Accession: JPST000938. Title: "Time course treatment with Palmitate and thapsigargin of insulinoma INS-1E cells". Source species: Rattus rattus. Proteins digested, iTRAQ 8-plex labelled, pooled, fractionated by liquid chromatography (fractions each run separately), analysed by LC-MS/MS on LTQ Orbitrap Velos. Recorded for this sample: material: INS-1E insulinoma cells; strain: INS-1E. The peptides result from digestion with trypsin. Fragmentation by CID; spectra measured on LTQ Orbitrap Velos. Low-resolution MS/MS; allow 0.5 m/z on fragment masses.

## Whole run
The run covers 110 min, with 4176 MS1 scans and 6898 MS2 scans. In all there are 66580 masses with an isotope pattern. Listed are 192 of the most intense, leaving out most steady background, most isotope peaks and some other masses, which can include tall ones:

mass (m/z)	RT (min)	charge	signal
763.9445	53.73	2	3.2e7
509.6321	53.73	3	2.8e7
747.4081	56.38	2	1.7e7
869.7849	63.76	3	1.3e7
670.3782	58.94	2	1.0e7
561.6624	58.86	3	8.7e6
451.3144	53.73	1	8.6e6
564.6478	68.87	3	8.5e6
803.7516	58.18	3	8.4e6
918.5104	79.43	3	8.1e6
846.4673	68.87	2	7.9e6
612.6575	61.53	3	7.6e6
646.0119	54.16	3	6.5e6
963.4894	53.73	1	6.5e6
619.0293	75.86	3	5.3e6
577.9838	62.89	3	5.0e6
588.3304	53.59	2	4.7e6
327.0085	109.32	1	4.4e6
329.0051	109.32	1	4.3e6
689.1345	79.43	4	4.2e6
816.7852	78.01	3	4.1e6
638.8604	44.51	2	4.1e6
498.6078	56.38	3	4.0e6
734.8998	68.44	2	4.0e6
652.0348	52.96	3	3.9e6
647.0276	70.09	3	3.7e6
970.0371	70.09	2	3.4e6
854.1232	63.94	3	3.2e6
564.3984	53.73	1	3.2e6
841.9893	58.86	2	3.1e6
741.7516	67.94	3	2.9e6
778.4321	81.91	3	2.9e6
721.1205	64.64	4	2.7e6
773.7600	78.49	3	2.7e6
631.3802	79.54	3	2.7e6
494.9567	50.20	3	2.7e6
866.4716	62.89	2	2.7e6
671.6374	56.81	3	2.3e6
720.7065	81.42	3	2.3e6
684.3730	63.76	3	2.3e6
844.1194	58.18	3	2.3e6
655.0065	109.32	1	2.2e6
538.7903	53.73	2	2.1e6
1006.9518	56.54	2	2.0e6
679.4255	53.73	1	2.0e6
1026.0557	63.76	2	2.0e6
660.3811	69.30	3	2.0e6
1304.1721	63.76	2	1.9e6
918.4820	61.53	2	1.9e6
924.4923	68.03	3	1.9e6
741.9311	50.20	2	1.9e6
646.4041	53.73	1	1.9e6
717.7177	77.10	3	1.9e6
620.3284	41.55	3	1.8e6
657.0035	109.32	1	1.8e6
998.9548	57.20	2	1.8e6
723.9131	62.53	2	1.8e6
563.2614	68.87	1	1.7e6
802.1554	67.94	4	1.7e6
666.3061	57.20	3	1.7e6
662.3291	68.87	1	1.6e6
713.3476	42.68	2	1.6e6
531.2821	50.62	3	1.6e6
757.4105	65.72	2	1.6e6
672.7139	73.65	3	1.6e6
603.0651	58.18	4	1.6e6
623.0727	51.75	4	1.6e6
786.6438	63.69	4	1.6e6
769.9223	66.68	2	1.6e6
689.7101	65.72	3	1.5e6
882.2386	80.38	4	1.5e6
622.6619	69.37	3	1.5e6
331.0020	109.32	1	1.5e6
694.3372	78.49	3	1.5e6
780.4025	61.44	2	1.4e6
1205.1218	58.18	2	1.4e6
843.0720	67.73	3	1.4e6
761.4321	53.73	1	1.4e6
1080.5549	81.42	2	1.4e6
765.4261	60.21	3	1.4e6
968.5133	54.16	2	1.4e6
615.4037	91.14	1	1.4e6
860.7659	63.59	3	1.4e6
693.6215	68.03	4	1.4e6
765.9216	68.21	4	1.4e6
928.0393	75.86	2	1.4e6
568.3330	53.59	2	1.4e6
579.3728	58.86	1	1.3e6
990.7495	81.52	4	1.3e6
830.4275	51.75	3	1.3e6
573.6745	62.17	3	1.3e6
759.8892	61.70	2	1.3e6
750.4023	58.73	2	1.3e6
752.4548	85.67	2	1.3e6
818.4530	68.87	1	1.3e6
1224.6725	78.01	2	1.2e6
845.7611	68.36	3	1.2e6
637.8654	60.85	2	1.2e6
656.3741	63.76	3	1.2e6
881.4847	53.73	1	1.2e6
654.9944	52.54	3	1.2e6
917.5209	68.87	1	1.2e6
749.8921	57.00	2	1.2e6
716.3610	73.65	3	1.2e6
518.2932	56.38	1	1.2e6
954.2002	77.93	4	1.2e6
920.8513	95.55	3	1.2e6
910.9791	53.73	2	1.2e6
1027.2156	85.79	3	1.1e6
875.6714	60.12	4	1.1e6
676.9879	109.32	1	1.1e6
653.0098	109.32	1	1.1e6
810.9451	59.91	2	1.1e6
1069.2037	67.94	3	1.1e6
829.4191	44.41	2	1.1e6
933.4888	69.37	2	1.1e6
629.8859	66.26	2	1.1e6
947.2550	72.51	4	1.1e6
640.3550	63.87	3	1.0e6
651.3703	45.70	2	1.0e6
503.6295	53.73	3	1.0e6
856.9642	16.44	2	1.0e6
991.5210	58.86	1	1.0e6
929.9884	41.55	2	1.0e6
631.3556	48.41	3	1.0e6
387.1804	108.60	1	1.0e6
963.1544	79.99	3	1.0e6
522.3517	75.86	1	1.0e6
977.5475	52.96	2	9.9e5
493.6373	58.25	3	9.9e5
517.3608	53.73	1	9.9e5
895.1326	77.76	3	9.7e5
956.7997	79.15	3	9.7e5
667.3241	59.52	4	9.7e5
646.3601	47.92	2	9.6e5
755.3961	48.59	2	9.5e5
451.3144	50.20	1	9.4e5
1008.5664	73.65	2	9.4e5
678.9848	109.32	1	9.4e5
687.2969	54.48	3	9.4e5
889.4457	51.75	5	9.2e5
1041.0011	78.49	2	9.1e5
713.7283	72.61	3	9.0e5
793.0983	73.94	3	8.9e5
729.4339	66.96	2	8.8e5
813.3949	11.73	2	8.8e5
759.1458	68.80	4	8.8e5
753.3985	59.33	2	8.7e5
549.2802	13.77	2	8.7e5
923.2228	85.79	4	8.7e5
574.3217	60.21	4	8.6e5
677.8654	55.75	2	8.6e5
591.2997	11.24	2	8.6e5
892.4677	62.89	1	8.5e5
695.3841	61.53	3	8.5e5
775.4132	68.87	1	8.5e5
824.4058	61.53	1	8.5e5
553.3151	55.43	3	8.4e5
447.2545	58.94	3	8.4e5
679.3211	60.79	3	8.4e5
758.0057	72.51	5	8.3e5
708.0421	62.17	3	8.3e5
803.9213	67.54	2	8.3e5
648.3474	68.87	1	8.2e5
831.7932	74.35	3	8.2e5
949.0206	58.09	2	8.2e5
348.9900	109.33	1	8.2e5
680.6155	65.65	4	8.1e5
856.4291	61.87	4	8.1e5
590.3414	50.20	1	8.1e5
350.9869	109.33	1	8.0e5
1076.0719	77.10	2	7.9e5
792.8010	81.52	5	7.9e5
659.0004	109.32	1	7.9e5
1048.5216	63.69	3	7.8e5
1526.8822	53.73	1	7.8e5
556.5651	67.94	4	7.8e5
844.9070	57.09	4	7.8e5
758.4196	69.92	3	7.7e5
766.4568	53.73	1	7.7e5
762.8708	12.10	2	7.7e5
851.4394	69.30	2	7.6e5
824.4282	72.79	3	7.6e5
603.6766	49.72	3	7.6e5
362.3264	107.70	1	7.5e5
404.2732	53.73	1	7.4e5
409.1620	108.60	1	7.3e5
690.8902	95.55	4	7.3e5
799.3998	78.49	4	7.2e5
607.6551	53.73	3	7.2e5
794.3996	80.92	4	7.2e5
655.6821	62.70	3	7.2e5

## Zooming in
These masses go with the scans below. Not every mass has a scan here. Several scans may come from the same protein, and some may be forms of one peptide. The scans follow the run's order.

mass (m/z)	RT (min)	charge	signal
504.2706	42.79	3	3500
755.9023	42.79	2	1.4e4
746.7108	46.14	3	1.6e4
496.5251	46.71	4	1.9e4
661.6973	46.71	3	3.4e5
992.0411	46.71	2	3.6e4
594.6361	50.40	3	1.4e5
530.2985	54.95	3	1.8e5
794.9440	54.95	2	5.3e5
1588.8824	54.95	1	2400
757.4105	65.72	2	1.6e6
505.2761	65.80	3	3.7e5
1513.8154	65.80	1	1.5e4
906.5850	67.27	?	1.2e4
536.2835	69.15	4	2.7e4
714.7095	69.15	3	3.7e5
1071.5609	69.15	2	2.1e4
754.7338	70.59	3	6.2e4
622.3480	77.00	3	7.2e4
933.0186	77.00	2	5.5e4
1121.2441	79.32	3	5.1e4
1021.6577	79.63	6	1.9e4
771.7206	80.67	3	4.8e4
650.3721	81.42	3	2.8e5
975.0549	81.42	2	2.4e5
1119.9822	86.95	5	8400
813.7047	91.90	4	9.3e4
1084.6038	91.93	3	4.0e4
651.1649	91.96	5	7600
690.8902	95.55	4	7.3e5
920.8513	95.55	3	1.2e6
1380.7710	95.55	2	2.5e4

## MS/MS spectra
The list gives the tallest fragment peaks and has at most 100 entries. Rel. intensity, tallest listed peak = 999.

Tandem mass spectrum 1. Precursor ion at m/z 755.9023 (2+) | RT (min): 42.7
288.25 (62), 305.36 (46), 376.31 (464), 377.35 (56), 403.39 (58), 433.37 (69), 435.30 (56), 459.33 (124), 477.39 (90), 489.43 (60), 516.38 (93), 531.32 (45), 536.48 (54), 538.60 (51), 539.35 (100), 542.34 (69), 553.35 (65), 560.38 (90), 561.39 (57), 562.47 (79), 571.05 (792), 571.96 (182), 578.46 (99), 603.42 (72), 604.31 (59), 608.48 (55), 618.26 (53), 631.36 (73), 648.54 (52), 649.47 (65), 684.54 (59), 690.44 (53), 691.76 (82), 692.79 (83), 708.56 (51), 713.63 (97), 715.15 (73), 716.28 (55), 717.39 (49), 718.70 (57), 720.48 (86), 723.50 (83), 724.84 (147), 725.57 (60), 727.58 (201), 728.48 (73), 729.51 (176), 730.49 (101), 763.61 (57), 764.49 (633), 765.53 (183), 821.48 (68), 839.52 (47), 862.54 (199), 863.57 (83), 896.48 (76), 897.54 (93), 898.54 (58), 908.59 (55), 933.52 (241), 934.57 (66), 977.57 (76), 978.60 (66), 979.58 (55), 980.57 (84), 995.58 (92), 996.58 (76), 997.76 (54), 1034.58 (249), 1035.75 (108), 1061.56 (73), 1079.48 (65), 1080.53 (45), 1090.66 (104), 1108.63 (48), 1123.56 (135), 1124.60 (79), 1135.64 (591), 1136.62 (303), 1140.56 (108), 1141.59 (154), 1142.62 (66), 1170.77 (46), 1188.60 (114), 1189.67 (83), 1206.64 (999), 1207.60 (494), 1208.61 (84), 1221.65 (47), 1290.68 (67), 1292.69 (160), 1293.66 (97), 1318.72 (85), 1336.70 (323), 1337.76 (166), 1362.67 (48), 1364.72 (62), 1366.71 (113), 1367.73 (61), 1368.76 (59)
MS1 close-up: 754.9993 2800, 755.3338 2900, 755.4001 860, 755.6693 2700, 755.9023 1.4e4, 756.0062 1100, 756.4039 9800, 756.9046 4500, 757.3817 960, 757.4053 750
Peak assignments: y3 +LDR 403.39 | y4 +I 516.38 | y5 +S 603.42 | y6 +S 690.44 | y8 +DG 862.54 | y9 +A 933.52 | y10 +T 1034.58 | y11 +T 1135.64 | b1 +[iTRAQ8plex]-A 376.31 | b2 +T 477.39 | b3 +T 578.46 | b4 +A 649.47 | b5 +D 764.49 | b6 +G 821.48 | b7 +S 908.59 | b8 +S 995.58 | b9 +I 1108.63 | b10 +L 1221.65 | b11 +D 1336.70 | y7-H2O 729.51 | b2-H2O 459.33 | b3-H2O 560.38 | b4-H2O 631.36 | b8-H2O 977.57 | b9-H2O 1090.66 | b11-H2O 1318.72 | b1 M+1 377.35 | y7-H2O M+1 730.49 | b5 M+1 765.53 | y8 M+1 863.57 | y9 M+1 934.57 | y10 M+1 1035.75 | y11 M+1 1136.62 | b11 M+1 1337.76
Proposed sequence: [iTRAQ8plex]-ATTADGSSILDR
Confidence: 99%
Other contenders: n/a
Protein: COP9 signalosome complex subunit 4 (Cops4, Q68FS2, Rattus norvegicus)

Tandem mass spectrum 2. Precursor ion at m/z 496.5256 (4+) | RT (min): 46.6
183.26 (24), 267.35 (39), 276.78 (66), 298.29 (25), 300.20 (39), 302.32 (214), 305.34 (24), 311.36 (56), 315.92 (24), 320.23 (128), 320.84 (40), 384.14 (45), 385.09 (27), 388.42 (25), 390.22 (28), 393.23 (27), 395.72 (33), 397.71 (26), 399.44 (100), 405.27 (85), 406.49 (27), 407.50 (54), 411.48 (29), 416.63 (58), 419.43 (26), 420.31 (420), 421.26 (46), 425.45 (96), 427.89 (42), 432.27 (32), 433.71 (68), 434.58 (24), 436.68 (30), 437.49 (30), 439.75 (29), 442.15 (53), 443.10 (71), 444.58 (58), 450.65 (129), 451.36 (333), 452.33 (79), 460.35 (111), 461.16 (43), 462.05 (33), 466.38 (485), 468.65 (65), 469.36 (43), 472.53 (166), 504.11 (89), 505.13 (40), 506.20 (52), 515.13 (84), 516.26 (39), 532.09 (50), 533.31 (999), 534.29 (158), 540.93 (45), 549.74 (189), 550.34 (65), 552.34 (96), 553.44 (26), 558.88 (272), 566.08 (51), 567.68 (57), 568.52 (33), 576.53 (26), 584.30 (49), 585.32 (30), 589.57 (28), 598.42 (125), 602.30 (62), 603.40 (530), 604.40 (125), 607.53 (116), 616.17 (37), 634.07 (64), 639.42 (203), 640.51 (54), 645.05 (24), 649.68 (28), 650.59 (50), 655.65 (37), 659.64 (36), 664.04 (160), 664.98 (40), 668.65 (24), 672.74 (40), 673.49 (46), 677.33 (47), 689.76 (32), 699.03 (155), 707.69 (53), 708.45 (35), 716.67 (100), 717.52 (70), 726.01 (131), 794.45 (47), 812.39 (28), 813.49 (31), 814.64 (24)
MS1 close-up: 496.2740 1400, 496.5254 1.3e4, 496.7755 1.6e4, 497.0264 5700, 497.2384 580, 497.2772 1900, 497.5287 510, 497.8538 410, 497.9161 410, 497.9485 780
Peak assignments: y1 +K[iTRAQ8plex] 451.36 | y2 +T 552.34 | y3 +S 639.42 | y3²⁺ 320.23 | y5²⁺ +PI 425.45 | y11²⁺ 726.01 | b1 +[iTRAQ8plex]-D 420.31 | b2 +I 533.31 | b6²⁺ 460.35 | b11²⁺ 716.67 | b8-H2O²⁺ 558.88 | b9-H2O²⁺ 607.53 | b10-H2O²⁺ 664.04 | b1 M+1 421.26 | y1 M+1 452.33 | b2 M+1 534.29 | y2 M+1 553.44 | y3 M+1 640.51
Proposed sequence: [iTRAQ8plex]-DIPSDSQSPISTK[iTRAQ8plex]
Confidence: 99%
Other contenders: n/a
Protein: Myb-binding protein 1A (Mybbp1a, O35821, Rattus norvegicus)

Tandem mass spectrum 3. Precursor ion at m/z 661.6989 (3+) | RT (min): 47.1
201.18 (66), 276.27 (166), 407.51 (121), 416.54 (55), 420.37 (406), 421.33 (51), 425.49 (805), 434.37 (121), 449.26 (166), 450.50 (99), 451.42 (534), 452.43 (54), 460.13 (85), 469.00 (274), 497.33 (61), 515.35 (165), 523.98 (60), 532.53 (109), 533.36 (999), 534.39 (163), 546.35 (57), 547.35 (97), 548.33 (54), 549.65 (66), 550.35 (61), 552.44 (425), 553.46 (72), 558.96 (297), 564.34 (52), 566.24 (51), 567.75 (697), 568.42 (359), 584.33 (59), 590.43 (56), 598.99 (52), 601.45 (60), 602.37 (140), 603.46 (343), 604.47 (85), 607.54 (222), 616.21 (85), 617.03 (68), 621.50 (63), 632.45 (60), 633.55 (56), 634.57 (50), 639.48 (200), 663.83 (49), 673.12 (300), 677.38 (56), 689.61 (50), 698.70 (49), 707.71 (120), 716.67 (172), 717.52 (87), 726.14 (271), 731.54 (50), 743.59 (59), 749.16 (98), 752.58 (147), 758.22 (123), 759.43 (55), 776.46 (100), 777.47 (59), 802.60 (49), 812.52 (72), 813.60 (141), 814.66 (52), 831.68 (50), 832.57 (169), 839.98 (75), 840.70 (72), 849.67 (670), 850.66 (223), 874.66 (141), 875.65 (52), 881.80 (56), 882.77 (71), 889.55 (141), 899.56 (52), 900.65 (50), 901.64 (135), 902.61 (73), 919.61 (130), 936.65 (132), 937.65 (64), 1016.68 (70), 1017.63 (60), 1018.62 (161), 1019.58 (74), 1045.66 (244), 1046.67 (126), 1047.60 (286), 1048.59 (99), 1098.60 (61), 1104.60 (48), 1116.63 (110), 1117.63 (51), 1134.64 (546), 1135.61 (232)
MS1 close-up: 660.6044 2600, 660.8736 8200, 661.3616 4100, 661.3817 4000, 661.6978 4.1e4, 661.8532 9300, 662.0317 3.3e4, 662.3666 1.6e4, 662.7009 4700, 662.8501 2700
Same neutral mass as scan 2, in a different charge state and at about the same time. Recurring here: scan 2's b1, b2, b11²⁺, y1, y2, y3, y5²⁺ and y11²⁺.
Peak assignments: y1 +K[iTRAQ8plex] 451.42 | y2 +T 552.44 | y3 +S 639.48 | y4 +I 752.58 | y5 +P 849.67 | y5²⁺ 425.49 | y6 +S 936.65 | y6²⁺ 469.00 | y11²⁺ 726.14 | b1 +[iTRAQ8plex]-D 420.37 | b2 +I 533.36 | b7 1047.60 | b8 +S 1134.64 | b8²⁺ 567.75 | b10²⁺ +PI 673.12 | b11²⁺ +S 716.67 | y1-NH3 434.37 | y3-H2O 621.50 | y5-H2O 831.68 | b8-H2O 1116.63 | b8-H2O²⁺ 558.96 | b9-H2O²⁺ 607.54 | a3 602.37 | b2-H2O or b7-H2O²⁺ 515.35 | b5 or y5-NH3 832.57 | b6 or y6-NH3 919.61 | b1 M+1 421.33 | y1 M+1 452.43 | y2 M+1 553.46 | y5 M+1 850.66 | y6 M+1 937.65 | b7 M+1 1048.59 | b8 M+1 1135.61
Proposed sequence: [iTRAQ8plex]-DIPSDSQSPISTK[iTRAQ8plex]
Confidence: 99%
Other contenders: n/a
Protein: Myb-binding protein 1A (Mybbp1a, O35821, Rattus norvegicus)

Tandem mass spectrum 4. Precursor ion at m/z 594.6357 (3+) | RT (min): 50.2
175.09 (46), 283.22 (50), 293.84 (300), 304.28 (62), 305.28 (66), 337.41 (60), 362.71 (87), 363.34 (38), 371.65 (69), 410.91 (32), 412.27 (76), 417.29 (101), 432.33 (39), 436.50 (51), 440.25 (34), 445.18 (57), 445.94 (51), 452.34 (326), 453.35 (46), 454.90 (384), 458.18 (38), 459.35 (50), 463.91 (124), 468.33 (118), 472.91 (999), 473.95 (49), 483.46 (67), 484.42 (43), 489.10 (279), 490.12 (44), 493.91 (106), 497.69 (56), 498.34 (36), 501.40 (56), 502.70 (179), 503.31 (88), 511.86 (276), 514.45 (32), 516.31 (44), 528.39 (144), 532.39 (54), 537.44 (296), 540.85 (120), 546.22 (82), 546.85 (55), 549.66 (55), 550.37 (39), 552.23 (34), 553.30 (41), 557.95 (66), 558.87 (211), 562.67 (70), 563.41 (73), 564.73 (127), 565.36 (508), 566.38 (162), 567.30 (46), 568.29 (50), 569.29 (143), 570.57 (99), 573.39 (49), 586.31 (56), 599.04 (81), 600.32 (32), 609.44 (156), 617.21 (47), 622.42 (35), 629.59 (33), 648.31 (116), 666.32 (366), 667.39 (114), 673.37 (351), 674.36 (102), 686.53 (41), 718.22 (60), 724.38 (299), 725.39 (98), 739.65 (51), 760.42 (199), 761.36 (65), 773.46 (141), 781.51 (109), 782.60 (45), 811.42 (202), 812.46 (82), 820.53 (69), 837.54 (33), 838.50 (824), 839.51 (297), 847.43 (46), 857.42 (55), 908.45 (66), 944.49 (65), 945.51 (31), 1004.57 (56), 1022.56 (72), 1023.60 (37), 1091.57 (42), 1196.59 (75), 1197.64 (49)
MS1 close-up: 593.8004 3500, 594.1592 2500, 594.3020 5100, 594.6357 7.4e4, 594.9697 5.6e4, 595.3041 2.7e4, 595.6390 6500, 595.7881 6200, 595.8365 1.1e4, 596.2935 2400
Peak assignments: no ion series assigned
Proposed sequence: unidentified

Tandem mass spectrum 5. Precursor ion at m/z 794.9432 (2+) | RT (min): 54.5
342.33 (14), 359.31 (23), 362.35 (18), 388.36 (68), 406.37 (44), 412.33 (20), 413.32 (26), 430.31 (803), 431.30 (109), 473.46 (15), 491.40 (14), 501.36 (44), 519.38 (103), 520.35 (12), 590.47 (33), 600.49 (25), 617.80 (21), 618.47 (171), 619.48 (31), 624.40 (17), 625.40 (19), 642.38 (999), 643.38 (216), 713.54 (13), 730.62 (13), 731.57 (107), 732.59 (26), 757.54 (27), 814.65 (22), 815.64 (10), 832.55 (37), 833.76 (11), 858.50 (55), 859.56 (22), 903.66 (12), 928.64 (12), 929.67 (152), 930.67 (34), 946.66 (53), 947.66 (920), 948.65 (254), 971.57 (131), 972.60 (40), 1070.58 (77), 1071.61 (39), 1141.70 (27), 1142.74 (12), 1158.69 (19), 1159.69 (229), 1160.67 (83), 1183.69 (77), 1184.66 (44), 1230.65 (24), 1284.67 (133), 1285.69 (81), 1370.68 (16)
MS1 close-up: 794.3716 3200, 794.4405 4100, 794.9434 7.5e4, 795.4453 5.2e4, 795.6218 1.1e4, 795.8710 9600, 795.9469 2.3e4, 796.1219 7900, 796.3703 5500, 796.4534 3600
Peak assignments: y3 +PSR 359.31 | y4 +A 430.31 | y6 +PD 642.38 | y7 +D 757.54 | y8 +T 858.50 | y9 +L 971.57 | y10 +V 1070.58 | y11 +L 1183.69 | b1 +[iTRAQ8plex]-T 406.37 | b2 +L 519.38 | b3 +V 618.47 | b4 +L 731.57 | b5 +T 832.55 | b6 +D 947.66 | b8 +PD 1159.69 | b9 +A 1230.65 | y4-H2O 412.33 | y4-NH3 413.32 | y6-H2O 624.40 | b2-H2O 501.36 | b3-H2O 600.49 | b4-H2O 713.54 | b5-H2O 814.65 | b6-H2O 929.67 | b8-H2O 1141.70 | a2 491.40 | a3 590.47 | y4 M+1 431.30 | b2 M+1 520.35 | b3 M+1 619.48 | y6 M+1 643.38 | b4 M+1 732.59 | b5-H2O M+1 815.64 | y8 M+1 859.56 | b6-H2O M+1 930.67 | b6 M+1 948.65 | y9 M+1 972.60 | y10 M+1 1071.61 | b8-H2O M+1 1142.74 | b8 M+1 1160.67 | y11 M+1 1184.66
Proposed sequence: [iTRAQ8plex]-TLVLTDPDAPSR
Confidence: 99%
Other contenders: n/a
Protein: Phosphatidylethanolamine-binding protein 1 (Pebp1, P31044, Rattus norvegicus)

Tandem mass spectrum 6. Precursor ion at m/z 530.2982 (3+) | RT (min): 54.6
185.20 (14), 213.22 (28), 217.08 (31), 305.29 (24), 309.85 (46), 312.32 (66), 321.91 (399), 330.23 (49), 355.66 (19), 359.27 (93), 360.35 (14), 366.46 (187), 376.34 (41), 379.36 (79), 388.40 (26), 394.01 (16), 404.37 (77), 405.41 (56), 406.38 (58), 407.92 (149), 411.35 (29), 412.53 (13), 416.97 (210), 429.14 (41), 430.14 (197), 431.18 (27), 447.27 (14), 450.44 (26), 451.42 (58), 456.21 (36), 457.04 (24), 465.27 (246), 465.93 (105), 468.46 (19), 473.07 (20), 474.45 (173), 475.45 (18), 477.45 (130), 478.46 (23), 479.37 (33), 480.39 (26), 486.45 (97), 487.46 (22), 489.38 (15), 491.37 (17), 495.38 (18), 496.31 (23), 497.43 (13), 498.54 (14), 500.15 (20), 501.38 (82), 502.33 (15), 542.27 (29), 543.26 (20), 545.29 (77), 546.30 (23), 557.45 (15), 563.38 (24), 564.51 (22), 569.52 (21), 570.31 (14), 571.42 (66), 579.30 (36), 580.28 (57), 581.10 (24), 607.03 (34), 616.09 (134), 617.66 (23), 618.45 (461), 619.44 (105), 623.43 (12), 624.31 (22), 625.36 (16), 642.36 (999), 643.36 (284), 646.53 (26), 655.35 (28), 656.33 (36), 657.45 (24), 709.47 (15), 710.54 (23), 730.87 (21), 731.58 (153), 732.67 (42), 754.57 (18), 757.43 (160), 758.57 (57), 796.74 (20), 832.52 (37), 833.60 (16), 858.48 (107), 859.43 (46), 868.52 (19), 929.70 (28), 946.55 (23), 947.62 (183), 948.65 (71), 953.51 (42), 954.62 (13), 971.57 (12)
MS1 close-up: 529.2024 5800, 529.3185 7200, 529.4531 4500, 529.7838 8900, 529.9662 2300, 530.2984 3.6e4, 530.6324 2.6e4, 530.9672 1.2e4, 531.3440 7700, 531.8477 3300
Same neutral mass as scan 5, at another charge and at about the same time. Shared peaks include that scan's b4, b5, b6, y3, y6, y7, y8 and y9.
Peak assignments: y3 +PSR 359.27 | y5 +DA 545.29 | y6 +P 642.36 | y6²⁺ 321.91 | y7 +D 757.43 | y7²⁺ 379.36 | y8 +T 858.48 | y9 +L 971.57 | y9²⁺ 486.45 | b1 +[iTRAQ8plex]-T 406.38 | b3 +LV 618.45 | b4 +L 731.58 | b4²⁺ 366.46 | b5 +T 832.52 | b5²⁺ 416.97 | b6 +D 947.62 | b6²⁺ 474.45 | b9²⁺ +PDA 616.09 | y9-H2O²⁺ 477.45 | b2-H2O 501.38 | b6-H2O²⁺ 465.27 | y4 or y8²⁺ 430.14 | y3 M+1 360.35 | b2-H2O M+1 502.33 | y5 M+1 546.30 | b3 M+1 619.44 | y6 M+1 643.36 | b4 M+1 732.67 | y7 M+1 758.57 | b5 M+1 833.60 | y8 M+1 859.43 | b6 M+1 948.65
Proposed sequence: [iTRAQ8plex]-TLVLTDPDAPSR
Confidence: 99%
Other contenders: n/a
Protein: Phosphatidylethanolamine-binding protein 1 (Pebp1, P31044, Rattus norvegicus)

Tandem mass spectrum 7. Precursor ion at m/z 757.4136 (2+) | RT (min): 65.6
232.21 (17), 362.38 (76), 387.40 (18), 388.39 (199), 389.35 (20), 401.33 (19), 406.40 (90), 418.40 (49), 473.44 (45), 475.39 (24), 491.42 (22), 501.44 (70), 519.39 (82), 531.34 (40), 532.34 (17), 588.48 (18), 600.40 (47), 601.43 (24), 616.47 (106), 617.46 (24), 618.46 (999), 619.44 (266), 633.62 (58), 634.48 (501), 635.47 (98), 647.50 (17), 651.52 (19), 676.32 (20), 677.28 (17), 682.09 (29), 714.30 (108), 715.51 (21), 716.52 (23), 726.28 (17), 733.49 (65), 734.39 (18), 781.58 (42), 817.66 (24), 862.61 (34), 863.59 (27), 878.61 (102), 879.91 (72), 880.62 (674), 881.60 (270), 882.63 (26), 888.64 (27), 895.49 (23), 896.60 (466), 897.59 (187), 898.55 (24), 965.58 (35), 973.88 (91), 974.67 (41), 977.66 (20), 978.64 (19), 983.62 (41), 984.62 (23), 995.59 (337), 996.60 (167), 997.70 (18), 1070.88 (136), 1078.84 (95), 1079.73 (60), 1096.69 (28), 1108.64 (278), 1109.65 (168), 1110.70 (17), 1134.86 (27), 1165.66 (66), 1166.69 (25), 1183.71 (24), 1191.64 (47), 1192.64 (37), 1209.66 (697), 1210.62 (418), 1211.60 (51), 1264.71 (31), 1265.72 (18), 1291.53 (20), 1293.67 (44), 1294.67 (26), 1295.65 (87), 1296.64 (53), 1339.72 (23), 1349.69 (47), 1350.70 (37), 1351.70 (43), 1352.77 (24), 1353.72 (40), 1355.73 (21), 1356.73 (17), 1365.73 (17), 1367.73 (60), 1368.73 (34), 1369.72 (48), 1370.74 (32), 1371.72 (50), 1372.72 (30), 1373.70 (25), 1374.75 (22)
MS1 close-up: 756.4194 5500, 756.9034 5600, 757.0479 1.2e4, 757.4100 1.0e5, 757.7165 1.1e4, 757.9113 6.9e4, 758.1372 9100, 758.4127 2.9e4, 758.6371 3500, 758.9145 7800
Peak assignments: y2 +GR 232.21 | y4 +SV 418.40 | y5 +L 531.34 | y6 +S 618.46 | y7 +D 733.49 | y8 +F 880.62 | y9 +D 995.59 | y10 +I 1108.64 | b1 +[iTRAQ8plex]-T 406.40 | b2 +I 519.39 | b3 +D 634.48 | b4 +F 781.58 | b5 +D 896.60 | b6 +S 983.62 | b7 +L 1096.69 | b8 +S 1183.71 | b10 +VG 1339.72 | y6-H2O 600.40 | y7-NH3 716.52 | y8-H2O 862.61 | b2-H2O 501.44 | b3-H2O 616.47 | b5-H2O 878.61 | b6-H2O 965.58 | b8-H2O 1165.66 | b9-H2O 1264.71 | a2 491.42 | y5 M+1 532.34 | y6 M+1 619.44 | b3 M+1 635.47 | y7 M+1 734.39 | y8 M+1 881.60 | b5 M+1 897.59 | b6 M+1 984.62 | y9 M+1 996.60 | y10 M+1 1109.65 | b8-H2O M+1 1166.69 | b9-H2O M+1 1265.72
Proposed sequence: [iTRAQ8plex]-TIDFDSLSVGR
Confidence: 99%
Other contenders: n/a
Protein: Dihydropyrimidinase-related protein 2 (Dpysl2, A0A8I6ANE0, Rattus norvegicus)

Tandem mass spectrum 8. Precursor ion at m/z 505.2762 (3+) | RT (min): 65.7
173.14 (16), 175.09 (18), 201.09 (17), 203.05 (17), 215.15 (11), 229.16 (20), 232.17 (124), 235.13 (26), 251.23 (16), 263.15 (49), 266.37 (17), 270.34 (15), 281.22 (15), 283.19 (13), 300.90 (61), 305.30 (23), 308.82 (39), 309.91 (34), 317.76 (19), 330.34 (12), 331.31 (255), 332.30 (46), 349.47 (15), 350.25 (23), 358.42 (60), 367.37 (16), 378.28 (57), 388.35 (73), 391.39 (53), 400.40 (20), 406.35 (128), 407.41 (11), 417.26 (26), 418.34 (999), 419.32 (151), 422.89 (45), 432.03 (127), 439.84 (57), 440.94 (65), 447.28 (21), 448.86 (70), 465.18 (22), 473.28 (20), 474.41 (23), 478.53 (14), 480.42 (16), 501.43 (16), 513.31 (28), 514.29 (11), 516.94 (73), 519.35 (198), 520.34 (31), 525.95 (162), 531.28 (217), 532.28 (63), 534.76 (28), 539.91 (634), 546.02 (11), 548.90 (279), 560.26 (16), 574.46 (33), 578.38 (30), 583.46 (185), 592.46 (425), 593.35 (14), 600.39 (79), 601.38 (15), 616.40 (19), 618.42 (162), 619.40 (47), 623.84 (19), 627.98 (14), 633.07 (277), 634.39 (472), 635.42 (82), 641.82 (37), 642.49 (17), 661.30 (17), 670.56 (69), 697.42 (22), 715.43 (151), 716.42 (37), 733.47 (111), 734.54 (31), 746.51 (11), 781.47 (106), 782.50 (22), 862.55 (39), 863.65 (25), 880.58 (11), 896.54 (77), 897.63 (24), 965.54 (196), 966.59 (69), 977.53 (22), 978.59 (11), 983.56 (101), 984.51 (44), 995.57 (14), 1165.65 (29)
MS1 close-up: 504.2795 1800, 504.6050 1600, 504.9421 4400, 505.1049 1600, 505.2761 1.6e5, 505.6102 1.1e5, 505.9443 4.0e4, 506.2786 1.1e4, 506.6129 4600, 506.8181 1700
Same neutral mass as scan 7, in a different charge state and at about the same time. The peaks in common include that scan's b5, b6, y2, y4, y5, y6, y7 and y9.
Peak assignments: y2 +GR 232.17 | y3 +V 331.31 | y4 +S 418.34 | y5 +L 531.28 | y6 +S 618.42 | y7 +D 733.47 | y8²⁺ +F 440.94 | y9 +D 995.57 | b1 +[iTRAQ8plex]-T 406.35 | b2 +I 519.35 | b3 +D 634.39 | b4 +F 781.47 | b5 +D 896.54 | b5²⁺ 448.86 | b6 +S 983.56 | b7²⁺ +L 548.90 | b8²⁺ +S 592.46 | b10²⁺ +VG 670.56 | y6-H2O 600.39 | y7-H2O 715.43 | y8-H2O²⁺ 432.03 | y9-H2O 977.53 | b6-H2O 965.54 | b7-H2O²⁺ 539.91 | b8-H2O 1165.65 | b8-H2O²⁺ 583.46 | b9-H2O²⁺ 633.07 | a1 378.28 | b1 M+1 407.41 | y4 M+1 419.32 | b2 M+1 520.34 | y5 M+1 532.28 | y6-H2O M+1 601.38 | y6 M+1 619.40 | b3 M+1 635.42 | y7 M+1 734.54 | b4 M+1 782.50 | b5 M+1 897.63 | b6-H2O M+1 966.59 | y9-H2O M+1 978.59 | b6 M+1 984.51
Proposed sequence: [iTRAQ8plex]-TIDFDSLSVGR
Confidence: 99%
Other contenders: n/a
Protein: Dihydropyrimidinase-related protein 2 (Dpysl2, A0A8I6ANE0, Rattus norvegicus)

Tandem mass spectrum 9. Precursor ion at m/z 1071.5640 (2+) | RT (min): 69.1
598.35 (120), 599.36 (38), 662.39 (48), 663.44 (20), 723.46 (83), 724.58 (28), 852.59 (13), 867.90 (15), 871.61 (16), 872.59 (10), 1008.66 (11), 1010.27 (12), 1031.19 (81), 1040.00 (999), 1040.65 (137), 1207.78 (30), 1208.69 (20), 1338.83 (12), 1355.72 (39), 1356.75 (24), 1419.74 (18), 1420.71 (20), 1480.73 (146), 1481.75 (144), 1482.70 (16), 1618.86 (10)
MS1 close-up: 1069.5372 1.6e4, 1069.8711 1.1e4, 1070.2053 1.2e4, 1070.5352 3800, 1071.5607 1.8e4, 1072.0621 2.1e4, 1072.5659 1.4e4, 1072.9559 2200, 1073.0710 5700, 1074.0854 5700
Peak assignments: y6 662.39 | y13 1419.74 | b3 +[iTRAQ8plex]-RFD 723.46 | b7 1207.78 | b10 +ASD 1480.73 | y6 M+1 663.44 | b3 M+1 724.58 | b7 M+1 1208.69 | b10 M+1 1481.75
Proposed sequence: [iTRAQ8plex]-RFDEILEASDGIM[Oxidation]VAR
Confidence: 90%
Other contenders: n/a
Protein: Pyruvate kinase PKM (Pkm, P11980, Rattus norvegicus)

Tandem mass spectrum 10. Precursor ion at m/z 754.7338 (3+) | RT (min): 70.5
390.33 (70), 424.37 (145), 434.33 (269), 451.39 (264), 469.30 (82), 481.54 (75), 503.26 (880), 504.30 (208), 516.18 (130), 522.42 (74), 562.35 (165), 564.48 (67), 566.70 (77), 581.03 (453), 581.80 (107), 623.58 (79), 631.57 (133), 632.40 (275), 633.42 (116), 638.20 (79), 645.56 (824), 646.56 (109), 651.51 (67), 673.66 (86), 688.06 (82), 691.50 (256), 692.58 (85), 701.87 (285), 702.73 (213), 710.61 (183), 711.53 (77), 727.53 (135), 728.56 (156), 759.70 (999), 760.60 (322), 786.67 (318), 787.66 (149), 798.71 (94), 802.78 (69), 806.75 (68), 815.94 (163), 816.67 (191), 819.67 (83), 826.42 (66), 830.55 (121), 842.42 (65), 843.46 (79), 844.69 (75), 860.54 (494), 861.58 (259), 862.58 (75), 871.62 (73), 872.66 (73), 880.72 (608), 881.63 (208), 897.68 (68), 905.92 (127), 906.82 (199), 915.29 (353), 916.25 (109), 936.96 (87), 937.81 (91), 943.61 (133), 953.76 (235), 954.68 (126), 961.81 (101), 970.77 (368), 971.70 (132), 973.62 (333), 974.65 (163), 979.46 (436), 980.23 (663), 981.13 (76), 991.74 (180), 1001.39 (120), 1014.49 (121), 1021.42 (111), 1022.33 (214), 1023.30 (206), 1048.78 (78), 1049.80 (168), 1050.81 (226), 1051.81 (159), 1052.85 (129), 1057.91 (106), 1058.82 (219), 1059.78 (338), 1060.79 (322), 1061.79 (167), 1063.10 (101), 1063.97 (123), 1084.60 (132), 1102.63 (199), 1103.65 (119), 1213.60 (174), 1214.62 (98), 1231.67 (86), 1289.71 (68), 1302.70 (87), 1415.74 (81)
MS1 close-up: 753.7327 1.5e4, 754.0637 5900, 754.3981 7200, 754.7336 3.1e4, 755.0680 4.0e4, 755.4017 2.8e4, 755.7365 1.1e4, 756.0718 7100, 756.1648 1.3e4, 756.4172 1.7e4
Peak assignments: y3 +QSR 390.33 | y4 +L 503.26 | y5 +E 632.40 | y7 +DL 860.54 | y8 +L 973.62 | y9 +E 1102.63 | y10 +E 1231.67 | y11 +A 1302.70 | y12 +L 1415.74 | y13²⁺ +R 786.67 | y15²⁺ +QE 915.29 | b1 +[iTRAQ8plex]-E 434.33 | b2 +Q 562.35 | b3 +E 691.50 | b4²⁺ +R 424.37 | b7²⁺ +LAE 581.03 | b8 +E 1289.71 | b8²⁺ 645.56 | b9²⁺ +L 701.87 | b10²⁺ +D 759.70 | b11²⁺ +L 815.94 | b12²⁺ +E 880.72 | b14²⁺ +LQ 1001.39 | y6-H2O 727.53 | y7-NH3 843.46 | b4-NH3 830.55 | b5-NH3 943.61 | b12-H2O²⁺ 871.62 | y4 M+1 504.30 | y5 M+1 633.42 | b3 M+1 692.58 | y7 M+1 861.58 | y8 M+1 974.65 | y9 M+1 1103.65
Proposed sequence: [iTRAQ8plex]-EQERLAEELDLELQSR
Confidence: 99%
Other contenders: n/a
Protein: non-specific serine/threonine protein kinase (Cdc42bpg, D3Z837, Rattus norvegicus)

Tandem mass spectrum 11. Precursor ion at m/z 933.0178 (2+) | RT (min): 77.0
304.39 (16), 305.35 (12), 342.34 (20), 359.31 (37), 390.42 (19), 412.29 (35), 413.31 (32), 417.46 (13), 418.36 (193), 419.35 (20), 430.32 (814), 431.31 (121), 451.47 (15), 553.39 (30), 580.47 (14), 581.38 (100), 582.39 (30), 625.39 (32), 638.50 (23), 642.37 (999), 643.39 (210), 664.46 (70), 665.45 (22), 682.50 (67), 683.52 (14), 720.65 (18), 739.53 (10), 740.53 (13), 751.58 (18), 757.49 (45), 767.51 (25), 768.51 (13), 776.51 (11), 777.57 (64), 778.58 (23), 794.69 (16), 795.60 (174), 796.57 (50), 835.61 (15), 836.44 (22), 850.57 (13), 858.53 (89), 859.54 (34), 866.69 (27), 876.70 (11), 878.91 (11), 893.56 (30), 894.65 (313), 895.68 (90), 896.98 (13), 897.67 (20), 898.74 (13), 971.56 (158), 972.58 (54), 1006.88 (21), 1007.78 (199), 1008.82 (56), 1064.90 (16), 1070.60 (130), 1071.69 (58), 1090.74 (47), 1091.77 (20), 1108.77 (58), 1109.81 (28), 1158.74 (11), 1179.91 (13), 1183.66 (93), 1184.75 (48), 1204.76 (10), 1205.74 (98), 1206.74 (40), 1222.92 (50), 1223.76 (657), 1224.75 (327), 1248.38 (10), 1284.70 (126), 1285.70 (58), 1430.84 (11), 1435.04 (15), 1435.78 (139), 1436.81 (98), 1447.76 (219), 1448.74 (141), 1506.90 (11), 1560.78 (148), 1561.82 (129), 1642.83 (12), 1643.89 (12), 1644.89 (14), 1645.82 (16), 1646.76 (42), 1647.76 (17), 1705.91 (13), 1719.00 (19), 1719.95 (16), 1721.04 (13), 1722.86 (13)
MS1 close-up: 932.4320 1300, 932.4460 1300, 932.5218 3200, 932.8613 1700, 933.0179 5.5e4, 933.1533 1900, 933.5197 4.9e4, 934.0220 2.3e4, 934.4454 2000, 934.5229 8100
Against scan 6, this peptide measures about 276.15 Da heavier. The peaks in common include scan 6's y3, y6, y7, y8 and y9. Shifted by that mass: scan 6's b1 to 682.50 (b3 here), b3 to 894.65 (b5 here), b4 to 1007.78 (b6 here), b5 to 1108.77 (b7 here), b6 to 1223.76 (b8 here).
Peak assignments: y3 +PSR 359.31 | y4 +A 430.32 | y6 +PD 642.37 | y7 +D 757.49 | y8 +T 858.53 | y9 +L 971.56 | y10 +V 1070.60 | y11 +L 1183.66 | y12 +T 1284.70 | y13 +Y 1447.76 | b1 +[iTRAQ8plex]-L 418.36 | b2 +Y 581.38 | b3 +T 682.50 | b4 +L 795.60 | b5 +V 894.65 | b6 +L 1007.78 | b7 +T 1108.77 | b8 +D 1223.76 | b10 +PD 1435.78 | b11 +A 1506.90 | y4-H2O 412.29 | y6-NH3 625.39 | b3-H2O 664.46 | b4-H2O 777.57 | b7-H2O 1090.74 | b8-H2O 1205.74 | a2 553.39 | a4 767.51 | a5 866.69 | b1 M+1 419.35 | y4 M+1 431.31 | b2 M+1 582.39 | y6 M+1 643.39 | b3 M+1 683.52 | b4-H2O M+1 778.58 | b4 M+1 796.57 | y8 M+1 859.54 | b5 M+1 895.68 | y9 M+1 972.58 | b6 M+1 1008.82 | y10 M+1 1071.69 | b7-H2O M+1 1091.77 | b7 M+1 1109.81 | y11 M+1 1184.75 | b8-H2O M+1 1206.74 | b8 M+1 1224.75 | y12 M+1 1285.70 | b10 M+1 1436.81 | y13 M+1 1448.74
Proposed sequence: [iTRAQ8plex]-LYTLVLTDPDAPSR
Confidence: 99%
Other contenders: n/a
Protein: Phosphatidylethanolamine-binding protein 1 (Pebp1, P31044, Rattus norvegicus)

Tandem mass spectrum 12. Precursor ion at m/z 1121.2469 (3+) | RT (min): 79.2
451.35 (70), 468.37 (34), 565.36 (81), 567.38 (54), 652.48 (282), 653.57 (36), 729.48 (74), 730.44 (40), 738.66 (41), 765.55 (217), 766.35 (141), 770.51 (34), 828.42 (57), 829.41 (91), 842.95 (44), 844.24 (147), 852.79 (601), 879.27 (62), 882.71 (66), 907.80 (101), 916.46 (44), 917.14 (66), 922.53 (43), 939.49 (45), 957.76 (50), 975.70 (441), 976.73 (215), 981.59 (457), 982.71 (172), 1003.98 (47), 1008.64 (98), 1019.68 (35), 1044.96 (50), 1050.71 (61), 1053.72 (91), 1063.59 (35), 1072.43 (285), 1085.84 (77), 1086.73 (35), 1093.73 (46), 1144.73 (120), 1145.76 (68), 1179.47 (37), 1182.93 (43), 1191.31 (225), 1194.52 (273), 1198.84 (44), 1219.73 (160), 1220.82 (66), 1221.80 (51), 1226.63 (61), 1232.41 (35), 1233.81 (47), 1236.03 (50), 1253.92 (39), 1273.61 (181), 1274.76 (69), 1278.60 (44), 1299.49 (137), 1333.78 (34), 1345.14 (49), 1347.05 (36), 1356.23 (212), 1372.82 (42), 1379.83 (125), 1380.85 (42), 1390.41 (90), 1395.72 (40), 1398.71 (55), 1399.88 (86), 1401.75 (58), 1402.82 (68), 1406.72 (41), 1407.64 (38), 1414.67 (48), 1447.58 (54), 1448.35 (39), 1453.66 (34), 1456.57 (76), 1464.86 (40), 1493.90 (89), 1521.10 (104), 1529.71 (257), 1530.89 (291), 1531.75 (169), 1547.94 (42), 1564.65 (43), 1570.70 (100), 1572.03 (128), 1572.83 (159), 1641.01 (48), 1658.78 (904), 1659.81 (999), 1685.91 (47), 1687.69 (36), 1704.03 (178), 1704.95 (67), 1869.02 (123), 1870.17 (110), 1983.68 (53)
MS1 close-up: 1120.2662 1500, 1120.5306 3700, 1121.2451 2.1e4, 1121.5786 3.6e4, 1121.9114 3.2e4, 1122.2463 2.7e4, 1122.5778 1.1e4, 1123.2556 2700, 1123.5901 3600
Peak assignments: y1 +K[iTRAQ8plex] 451.35 | y2 +N 565.36 | y3 +S 652.48 | y4 +L 765.55 | y6 +PI 975.70 | y8 +DE 1219.73 | y9 +C[Carbamidomethyl] 1379.83 | y10 +N 1493.90 | y12 +PL 1704.03 | y12²⁺ 852.79 | y13²⁺ +Q 916.46 | y17²⁺ 1191.31 | b1 +[iTRAQ8plex]-Y 468.37 | b2 +V 567.38 | b4 +W[Oxidation]L 882.71 | b6 +VY 1144.73 | b7 +E 1273.61 | b8 +Q 1401.75 | b9 +E 1530.89 | b10 +Q 1658.78 | b12 +PL 1869.02 | b14²⁺ +NC[Carbamidomethyl] 1072.43 | b16²⁺ +DE 1194.52 | b18²⁺ +PI 1299.49 | y6-H2O 957.76 | y12-H2O 1685.91 | y13-H2O²⁺ 907.80 | b20-H2O²⁺ 1390.41 | y3 M+1 653.57 | y6 M+1 976.73 | b6 M+1 1145.76 | y8 M+1 1220.82 | b7 M+1 1274.76 | y9 M+1 1380.85 | b9 M+1 1531.75 | b10 M+1 1659.81 | y12 M+1 1704.95 | b12 M+1 1870.17
Proposed sequence: [iTRAQ8plex]-YVW[Oxidation]LVYEQEQPLNC[Carbamidomethyl]DEPILSNK[iTRAQ8plex]
Confidence: 70%
Other contenders: none of these [30%]
Protein: Phosphatidylethanolamine-binding protein 1 (Pebp1, P31044, Rattus norvegicus), if the peptide is right

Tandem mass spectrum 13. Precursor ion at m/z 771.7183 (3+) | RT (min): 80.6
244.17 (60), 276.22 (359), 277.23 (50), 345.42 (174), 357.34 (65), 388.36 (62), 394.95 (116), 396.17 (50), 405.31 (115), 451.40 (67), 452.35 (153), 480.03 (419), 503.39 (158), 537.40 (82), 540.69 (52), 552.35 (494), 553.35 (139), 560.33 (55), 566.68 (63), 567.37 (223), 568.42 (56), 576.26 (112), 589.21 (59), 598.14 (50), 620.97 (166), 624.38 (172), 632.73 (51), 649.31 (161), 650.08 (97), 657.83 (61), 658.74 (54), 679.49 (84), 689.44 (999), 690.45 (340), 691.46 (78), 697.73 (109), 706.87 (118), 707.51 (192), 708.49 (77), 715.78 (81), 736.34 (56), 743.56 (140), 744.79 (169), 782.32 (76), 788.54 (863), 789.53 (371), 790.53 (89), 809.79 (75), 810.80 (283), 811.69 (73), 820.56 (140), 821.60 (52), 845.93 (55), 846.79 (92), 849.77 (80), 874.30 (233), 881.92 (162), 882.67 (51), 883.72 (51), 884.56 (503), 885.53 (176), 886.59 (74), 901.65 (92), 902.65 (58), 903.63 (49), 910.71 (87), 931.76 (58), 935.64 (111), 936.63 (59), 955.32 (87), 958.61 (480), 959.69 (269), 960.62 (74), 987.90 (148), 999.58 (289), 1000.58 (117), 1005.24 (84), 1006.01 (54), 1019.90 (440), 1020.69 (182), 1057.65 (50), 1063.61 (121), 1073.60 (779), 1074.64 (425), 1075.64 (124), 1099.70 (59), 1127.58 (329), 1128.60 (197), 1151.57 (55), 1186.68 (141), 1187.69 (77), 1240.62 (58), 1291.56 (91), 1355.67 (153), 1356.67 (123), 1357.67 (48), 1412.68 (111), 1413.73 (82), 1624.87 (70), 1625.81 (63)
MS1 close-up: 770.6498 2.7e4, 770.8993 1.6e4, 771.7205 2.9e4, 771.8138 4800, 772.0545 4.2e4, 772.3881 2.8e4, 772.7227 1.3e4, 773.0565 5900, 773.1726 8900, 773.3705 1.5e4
Peak assignments: y2 +TR 276.22 | y3 +E 405.31 | y4 +F 552.35 | y5 +H 689.44 | y5²⁺ 345.42 | y6 +V 788.54 | y6²⁺ 394.95 | y7 +I 901.65 | y7²⁺ 451.40 | y8 +G 958.61 | y8²⁺ 480.03 | y9 +D 1073.60 | y9²⁺ 537.40 | y10 +I 1186.68 | y11²⁺ +Q 657.83 | y12²⁺ +D 715.78 | y15²⁺ +GFI 874.30 | y16²⁺ +N[Deamidated] 931.76 | b1 +[iTRAQ8plex]-M[Oxidation] 452.35 | b2 +N[Deamidated] 567.37 | b3 +G 624.38 | b5 +FI 884.56 | b6 +D 999.58 | b7 +Q 1127.58 | b8 +I 1240.62 | b8²⁺ 620.97 | b9 +D 1355.67 | b10 +G 1412.68 | b12 +IV 1624.87 | b13²⁺ +H 881.92 | b14²⁺ +F 955.32 | b15²⁺ +E 1019.90 | y3-NH3 388.36 | y4 M+1 553.35 | b2 M+1 568.42 | y5 M+1 690.45 | y6 M+1 789.53 | b5 M+1 885.53 | y7 M+1 902.65 | y8 M+1 959.69 | b6 M+1 1000.58 | y9 M+1 1074.64 | b7 M+1 1128.60 | y10 M+1 1187.69 | b9 M+1 1356.67 | b10 M+1 1413.73 | b12 M+1 1625.81
Proposed sequence: [iTRAQ8plex]-M[Oxidation]N[Deamidated]GFIDQIDGIVHFETR
Confidence: 95%
Other contenders: n/a
Protein: COP9 signalosome complex subunit 4 (Cops4, Q68FS2, Rattus norvegicus)

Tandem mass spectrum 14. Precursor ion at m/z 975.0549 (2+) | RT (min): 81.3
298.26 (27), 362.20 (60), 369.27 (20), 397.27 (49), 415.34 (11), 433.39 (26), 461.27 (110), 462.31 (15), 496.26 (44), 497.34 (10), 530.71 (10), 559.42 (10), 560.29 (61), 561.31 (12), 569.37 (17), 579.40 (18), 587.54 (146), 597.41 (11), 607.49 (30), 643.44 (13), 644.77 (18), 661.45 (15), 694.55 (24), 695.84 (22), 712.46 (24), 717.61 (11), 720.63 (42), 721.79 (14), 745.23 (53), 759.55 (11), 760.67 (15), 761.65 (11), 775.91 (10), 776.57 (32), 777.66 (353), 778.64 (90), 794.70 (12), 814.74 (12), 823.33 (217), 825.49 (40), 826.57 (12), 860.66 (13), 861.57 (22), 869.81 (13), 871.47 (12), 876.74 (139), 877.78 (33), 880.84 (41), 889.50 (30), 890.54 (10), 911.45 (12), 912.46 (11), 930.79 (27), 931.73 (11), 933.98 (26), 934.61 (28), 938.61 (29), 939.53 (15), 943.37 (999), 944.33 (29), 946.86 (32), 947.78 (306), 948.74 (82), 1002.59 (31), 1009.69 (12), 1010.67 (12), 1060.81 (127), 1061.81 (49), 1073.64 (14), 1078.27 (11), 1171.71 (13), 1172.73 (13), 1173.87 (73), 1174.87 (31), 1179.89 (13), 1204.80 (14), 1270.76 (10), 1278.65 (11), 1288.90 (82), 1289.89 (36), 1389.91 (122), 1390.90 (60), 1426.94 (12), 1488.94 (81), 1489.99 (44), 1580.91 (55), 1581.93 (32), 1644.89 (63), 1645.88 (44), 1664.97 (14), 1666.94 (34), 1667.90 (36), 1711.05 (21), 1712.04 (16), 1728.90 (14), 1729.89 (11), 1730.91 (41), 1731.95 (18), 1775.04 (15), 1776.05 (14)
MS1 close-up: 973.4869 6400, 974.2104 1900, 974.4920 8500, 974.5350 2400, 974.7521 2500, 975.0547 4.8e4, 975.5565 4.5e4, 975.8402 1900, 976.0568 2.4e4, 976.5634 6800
Peak assignments: y2 +K[iTRAQ8plex]R 607.49 | y3 +L 720.63 | y4 +G 777.66 | y5 +V 876.74 | y6 +A 947.78 | y7 +I 1060.81 | y8 +L 1173.87 | y8²⁺ 587.54 | y9 +D 1288.90 | y10 +T 1389.91 | y11 +V 1488.94 | y11²⁺ 745.23 | y13²⁺ +GV 823.33 | y14²⁺ +D 880.84 | b3 +[Acetyl]-M[Oxidation]DG 362.20 | b4 +V 461.27 | b5 +V 560.29 | b8 +TDL 889.50 | b9 +I 1002.59 | b10 +A 1073.64 | y6-NH3 930.79 | a4 433.39 | a8 861.57 | b4 M+1 462.31 | b5 M+1 561.31 | y3 M+1 721.79 | y4 M+1 778.64 | y5 M+1 877.78 | b8 M+1 890.54 | y6-NH3 M+1 931.73 | y6 M+1 948.74 | y7 M+1 1061.81 | y8 M+1 1174.87 | y9 M+1 1289.89 | y10 M+1 1390.90 | y11 M+1 1489.99
Proposed sequence: [Acetyl]-M[Oxidation]DGVVTDLIAVGLK[iTRAQ8plex]R
Confidence: 99%
Other contenders: n/a
Protein: Polypyrimidine tract-binding protein 3 (Rod1, A6KDW5, Rattus norvegicus)

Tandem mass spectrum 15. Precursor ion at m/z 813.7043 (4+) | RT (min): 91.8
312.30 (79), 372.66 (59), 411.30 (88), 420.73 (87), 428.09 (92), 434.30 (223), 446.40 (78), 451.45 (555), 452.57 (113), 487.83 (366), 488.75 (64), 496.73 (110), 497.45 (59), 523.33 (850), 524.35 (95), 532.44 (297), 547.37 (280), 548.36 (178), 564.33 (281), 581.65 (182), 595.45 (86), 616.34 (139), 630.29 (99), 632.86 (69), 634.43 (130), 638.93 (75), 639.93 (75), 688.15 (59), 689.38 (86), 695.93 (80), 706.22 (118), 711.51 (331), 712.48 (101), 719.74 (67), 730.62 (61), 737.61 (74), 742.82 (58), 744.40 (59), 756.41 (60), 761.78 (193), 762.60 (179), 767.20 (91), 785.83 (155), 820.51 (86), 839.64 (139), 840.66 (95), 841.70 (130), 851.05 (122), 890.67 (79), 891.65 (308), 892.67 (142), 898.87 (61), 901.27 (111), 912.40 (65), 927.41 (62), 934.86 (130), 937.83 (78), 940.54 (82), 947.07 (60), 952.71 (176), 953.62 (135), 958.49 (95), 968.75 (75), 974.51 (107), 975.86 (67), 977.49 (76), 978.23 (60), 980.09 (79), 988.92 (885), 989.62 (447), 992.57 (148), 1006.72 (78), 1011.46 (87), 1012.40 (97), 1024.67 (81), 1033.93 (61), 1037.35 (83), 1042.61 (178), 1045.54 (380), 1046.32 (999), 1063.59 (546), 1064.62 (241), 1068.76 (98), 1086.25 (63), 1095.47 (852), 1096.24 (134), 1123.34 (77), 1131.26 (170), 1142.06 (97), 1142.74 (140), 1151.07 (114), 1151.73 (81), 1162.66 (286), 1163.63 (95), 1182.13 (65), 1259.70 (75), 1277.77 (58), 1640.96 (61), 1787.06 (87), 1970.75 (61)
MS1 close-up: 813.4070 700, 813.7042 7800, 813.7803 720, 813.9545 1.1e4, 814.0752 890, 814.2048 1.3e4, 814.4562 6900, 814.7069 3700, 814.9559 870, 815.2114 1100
Peak assignments: y1 +K[iTRAQ8plex] 451.45 | y2 +L 564.33 | y3 +M[Oxidation] 711.51 | y4 +Q 839.64 | y5 +L 952.71 | y7 +QA 1151.73 | y8²⁺ +L 632.86 | y13²⁺ 890.67 | y14²⁺ +V 940.54 | y15²⁺ +P 988.92 | y17²⁺ +VN 1095.47 | b1 +[iTRAQ8plex]-E 434.30 | b2 +I 547.37 | b3 +S 634.43 | b6 +QET 992.57 | b7 +A 1063.59 | b7²⁺ 532.44 | b8 +V 1162.66 | b9²⁺ +N 638.93 | b13²⁺ 851.05 | b19²⁺ 1151.07 | y6-NH3 1006.72 | y17-H2O²⁺ 1086.25 | b3-H2O 616.34 | b4-H2O 744.40 | b6-H2O 974.51 | b9-NH3 1259.70 | b14-H2O²⁺ or b5 891.65 | y16²⁺ or b7-H2O 1045.54 | y1 M+1 452.57 | y3 M+1 712.48 | y4 M+1 840.66 | y5 M+1 953.62 | b7 M+1 1064.62 | b8 M+1 1163.63
Proposed sequence: [iTRAQ8plex]-EISQETAVNPVDIVSTLQALQM[Oxidation]LK[iTRAQ8plex]
Confidence: 99%
Other contenders: n/a
Protein: Histone acetyltransferase KAT7 (Kat7, Q810T5, Rattus norvegicus)

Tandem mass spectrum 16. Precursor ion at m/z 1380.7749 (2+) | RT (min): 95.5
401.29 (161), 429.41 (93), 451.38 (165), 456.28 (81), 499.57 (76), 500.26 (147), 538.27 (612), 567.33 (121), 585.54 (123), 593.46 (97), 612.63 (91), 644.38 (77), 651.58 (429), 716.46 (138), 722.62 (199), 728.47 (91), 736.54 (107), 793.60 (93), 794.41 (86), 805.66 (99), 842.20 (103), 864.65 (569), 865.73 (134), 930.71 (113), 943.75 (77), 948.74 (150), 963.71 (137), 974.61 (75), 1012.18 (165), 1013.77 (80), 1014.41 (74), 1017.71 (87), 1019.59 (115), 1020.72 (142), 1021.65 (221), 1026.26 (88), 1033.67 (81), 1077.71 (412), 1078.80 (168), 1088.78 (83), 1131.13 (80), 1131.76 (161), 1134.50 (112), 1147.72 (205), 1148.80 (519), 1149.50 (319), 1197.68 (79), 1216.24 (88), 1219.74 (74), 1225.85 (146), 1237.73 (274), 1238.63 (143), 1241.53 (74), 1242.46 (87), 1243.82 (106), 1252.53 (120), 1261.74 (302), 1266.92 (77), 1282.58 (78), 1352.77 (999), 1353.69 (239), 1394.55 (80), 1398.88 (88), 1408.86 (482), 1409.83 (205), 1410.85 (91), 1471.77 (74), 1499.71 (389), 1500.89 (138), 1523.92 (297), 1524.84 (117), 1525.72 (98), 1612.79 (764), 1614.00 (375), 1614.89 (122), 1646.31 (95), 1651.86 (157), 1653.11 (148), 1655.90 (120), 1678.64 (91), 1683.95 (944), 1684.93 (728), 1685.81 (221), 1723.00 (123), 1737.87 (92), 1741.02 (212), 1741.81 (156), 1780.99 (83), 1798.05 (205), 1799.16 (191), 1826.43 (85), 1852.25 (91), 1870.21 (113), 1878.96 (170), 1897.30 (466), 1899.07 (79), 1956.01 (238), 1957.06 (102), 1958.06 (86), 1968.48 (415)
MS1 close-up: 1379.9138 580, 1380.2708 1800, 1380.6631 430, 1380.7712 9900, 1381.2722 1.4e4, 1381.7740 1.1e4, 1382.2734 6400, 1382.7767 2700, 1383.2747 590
Peak assignments: y1 +K[iTRAQ8plex] 451.38 | y2 +S 538.27 | y3 +I 651.58 | y4 +A 722.62 | y5 +A 793.60 | y6 +A 864.65 | y7 +V 963.71 | y8 +G 1020.72 | y9 +G 1077.71 | y10 +A 1148.80 | y11 +L 1261.74 | y12 +F 1408.86 | y13 +D 1523.92 | y14 +K[iTRAQ8plex] 1956.01 | y15²⁺ +A 1014.41 | y19²⁺ 1216.24 | b4 401.29 | b5 +V 500.26 | b8 +SFA 805.66 | b9 +K[iTRAQ8plex] 1237.73 | b10 +D 1352.77 | b11 +F 1499.71 | b12 +L 1612.79 | b13 +A 1683.95 | b14 +G 1741.02 | b15 +G 1798.05 | b16 +V 1897.30 | y11-H2O 1243.82 | b7-H2O 716.46 | b9-H2O 1219.74 | b14-H2O 1723.00 | b15-NH3 1780.99 | b16-H2O 1878.96 | a11 1471.77 | y6 M+1 865.73 | y9 M+1 1078.80 | b9 M+1 1238.63 | b10 M+1 1353.69 | y12 M+1 1409.83 | b11 M+1 1500.89 | y13 M+1 1524.84 | b13 M+1 1684.93 | b15 M+1 1799.16 | y14 M+1 1957.06
Proposed sequence: [Acetyl]-TDAAVSFAK[iTRAQ8plex]DFLAGGVAAAISK[iTRAQ8plex]
Confidence: 99%
Other contenders: n/a
Protein: ADP/ATP translocase 2 (Slc25a5, Q09073, Rattus norvegicus)

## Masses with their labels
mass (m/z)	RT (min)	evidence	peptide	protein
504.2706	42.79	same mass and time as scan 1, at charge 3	[iTRAQ8plex]-ATTADGSSILDR	Cops4
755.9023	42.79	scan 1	[iTRAQ8plex]-ATTADGSSILDR	Cops4
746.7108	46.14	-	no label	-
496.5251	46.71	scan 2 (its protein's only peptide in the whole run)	[iTRAQ8plex]-DIPSDSQSPISTK[iTRAQ8plex]	Mybbp1a (rests on one peptide)
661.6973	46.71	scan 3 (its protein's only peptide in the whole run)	[iTRAQ8plex]-DIPSDSQSPISTK[iTRAQ8plex]	Mybbp1a (rests on one peptide)
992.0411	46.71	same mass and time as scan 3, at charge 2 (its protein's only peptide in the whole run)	[iTRAQ8plex]-DIPSDSQSPISTK[iTRAQ8plex]	Mybbp1a (rests on one peptide)
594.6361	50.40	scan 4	no label	-
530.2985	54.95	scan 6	[iTRAQ8plex]-TLVLTDPDAPSR	Pebp1
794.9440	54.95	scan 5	[iTRAQ8plex]-TLVLTDPDAPSR	Pebp1
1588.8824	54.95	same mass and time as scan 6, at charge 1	[iTRAQ8plex]-TLVLTDPDAPSR	Pebp1
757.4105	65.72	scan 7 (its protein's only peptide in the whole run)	[iTRAQ8plex]-TIDFDSLSVGR	Dpysl2 (rests on one peptide)
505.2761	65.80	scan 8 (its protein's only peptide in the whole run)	[iTRAQ8plex]-TIDFDSLSVGR	Dpysl2 (rests on one peptide)
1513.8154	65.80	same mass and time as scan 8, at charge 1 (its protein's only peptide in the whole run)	[iTRAQ8plex]-TIDFDSLSVGR	Dpysl2 (rests on one peptide)
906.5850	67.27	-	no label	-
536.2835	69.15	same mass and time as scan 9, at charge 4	[iTRAQ8plex]-RFDEILEASDGIM[Oxidation]VAR	Pkm
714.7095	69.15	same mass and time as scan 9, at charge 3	[iTRAQ8plex]-RFDEILEASDGIM[Oxidation]VAR	Pkm
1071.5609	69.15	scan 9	[iTRAQ8plex]-RFDEILEASDGIM[Oxidation]VAR	Pkm
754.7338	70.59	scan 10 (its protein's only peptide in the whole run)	[iTRAQ8plex]-EQERLAEELDLELQSR	Cdc42bpg (rests on one peptide)
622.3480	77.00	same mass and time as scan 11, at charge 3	[iTRAQ8plex]-LYTLVLTDPDAPSR	Pebp1
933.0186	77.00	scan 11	[iTRAQ8plex]-LYTLVLTDPDAPSR	Pebp1
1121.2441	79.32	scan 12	[iTRAQ8plex]-YVW[Oxidation]LVYEQEQPLNC[Carbamidomethyl]DEPILSNK[iTRAQ8plex] (uncertain)	Pebp1, if the peptide is right
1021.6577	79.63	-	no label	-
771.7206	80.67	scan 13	[iTRAQ8plex]-M[Oxidation]N[Deamidated]GFIDQIDGIVHFETR	Cops4
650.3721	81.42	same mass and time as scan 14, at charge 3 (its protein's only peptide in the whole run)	[Acetyl]-M[Oxidation]DGVVTDLIAVGLK[iTRAQ8plex]R	Rod1 (rests on one peptide)
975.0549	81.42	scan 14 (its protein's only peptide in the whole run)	[Acetyl]-M[Oxidation]DGVVTDLIAVGLK[iTRAQ8plex]R	Rod1 (rests on one peptide)
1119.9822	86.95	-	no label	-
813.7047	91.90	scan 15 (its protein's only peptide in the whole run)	[iTRAQ8plex]-EISQETAVNPVDIVSTLQALQM[Oxidation]LK[iTRAQ8plex]	Kat7 (rests on one peptide)
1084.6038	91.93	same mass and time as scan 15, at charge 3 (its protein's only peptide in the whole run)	[iTRAQ8plex]-EISQETAVNPVDIVSTLQALQM[Oxidation]LK[iTRAQ8plex]	Kat7 (rests on one peptide)
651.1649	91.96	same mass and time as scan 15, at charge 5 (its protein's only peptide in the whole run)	[iTRAQ8plex]-EISQETAVNPVDIVSTLQALQM[Oxidation]LK[iTRAQ8plex]	Kat7 (rests on one peptide)
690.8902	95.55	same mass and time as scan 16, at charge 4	[Acetyl]-TDAAVSFAK[iTRAQ8plex]DFLAGGVAAAISK[iTRAQ8plex]	Slc25a5
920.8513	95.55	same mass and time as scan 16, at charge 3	[Acetyl]-TDAAVSFAK[iTRAQ8plex]DFLAGGVAAAISK[iTRAQ8plex]	Slc25a5
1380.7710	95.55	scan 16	[Acetyl]-TDAAVSFAK[iTRAQ8plex]DFLAGGVAAAISK[iTRAQ8plex]	Slc25a5

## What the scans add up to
- Scans 1 and 13: 2 peptides of COP9 signalosome complex subunit 4 (Cops4, Q68FS2, Rattus norvegicus). These scans cover residues 291-302 and 348-364 of its 406 residues.
- Scans 5, 6 and 11: 2 peptides of Phosphatidylethanolamine-binding protein 1 (Pebp1, P31044, Rattus norvegicus). These scans cover residues 63-76 of its 187 residues. Scan 12 may belong here too.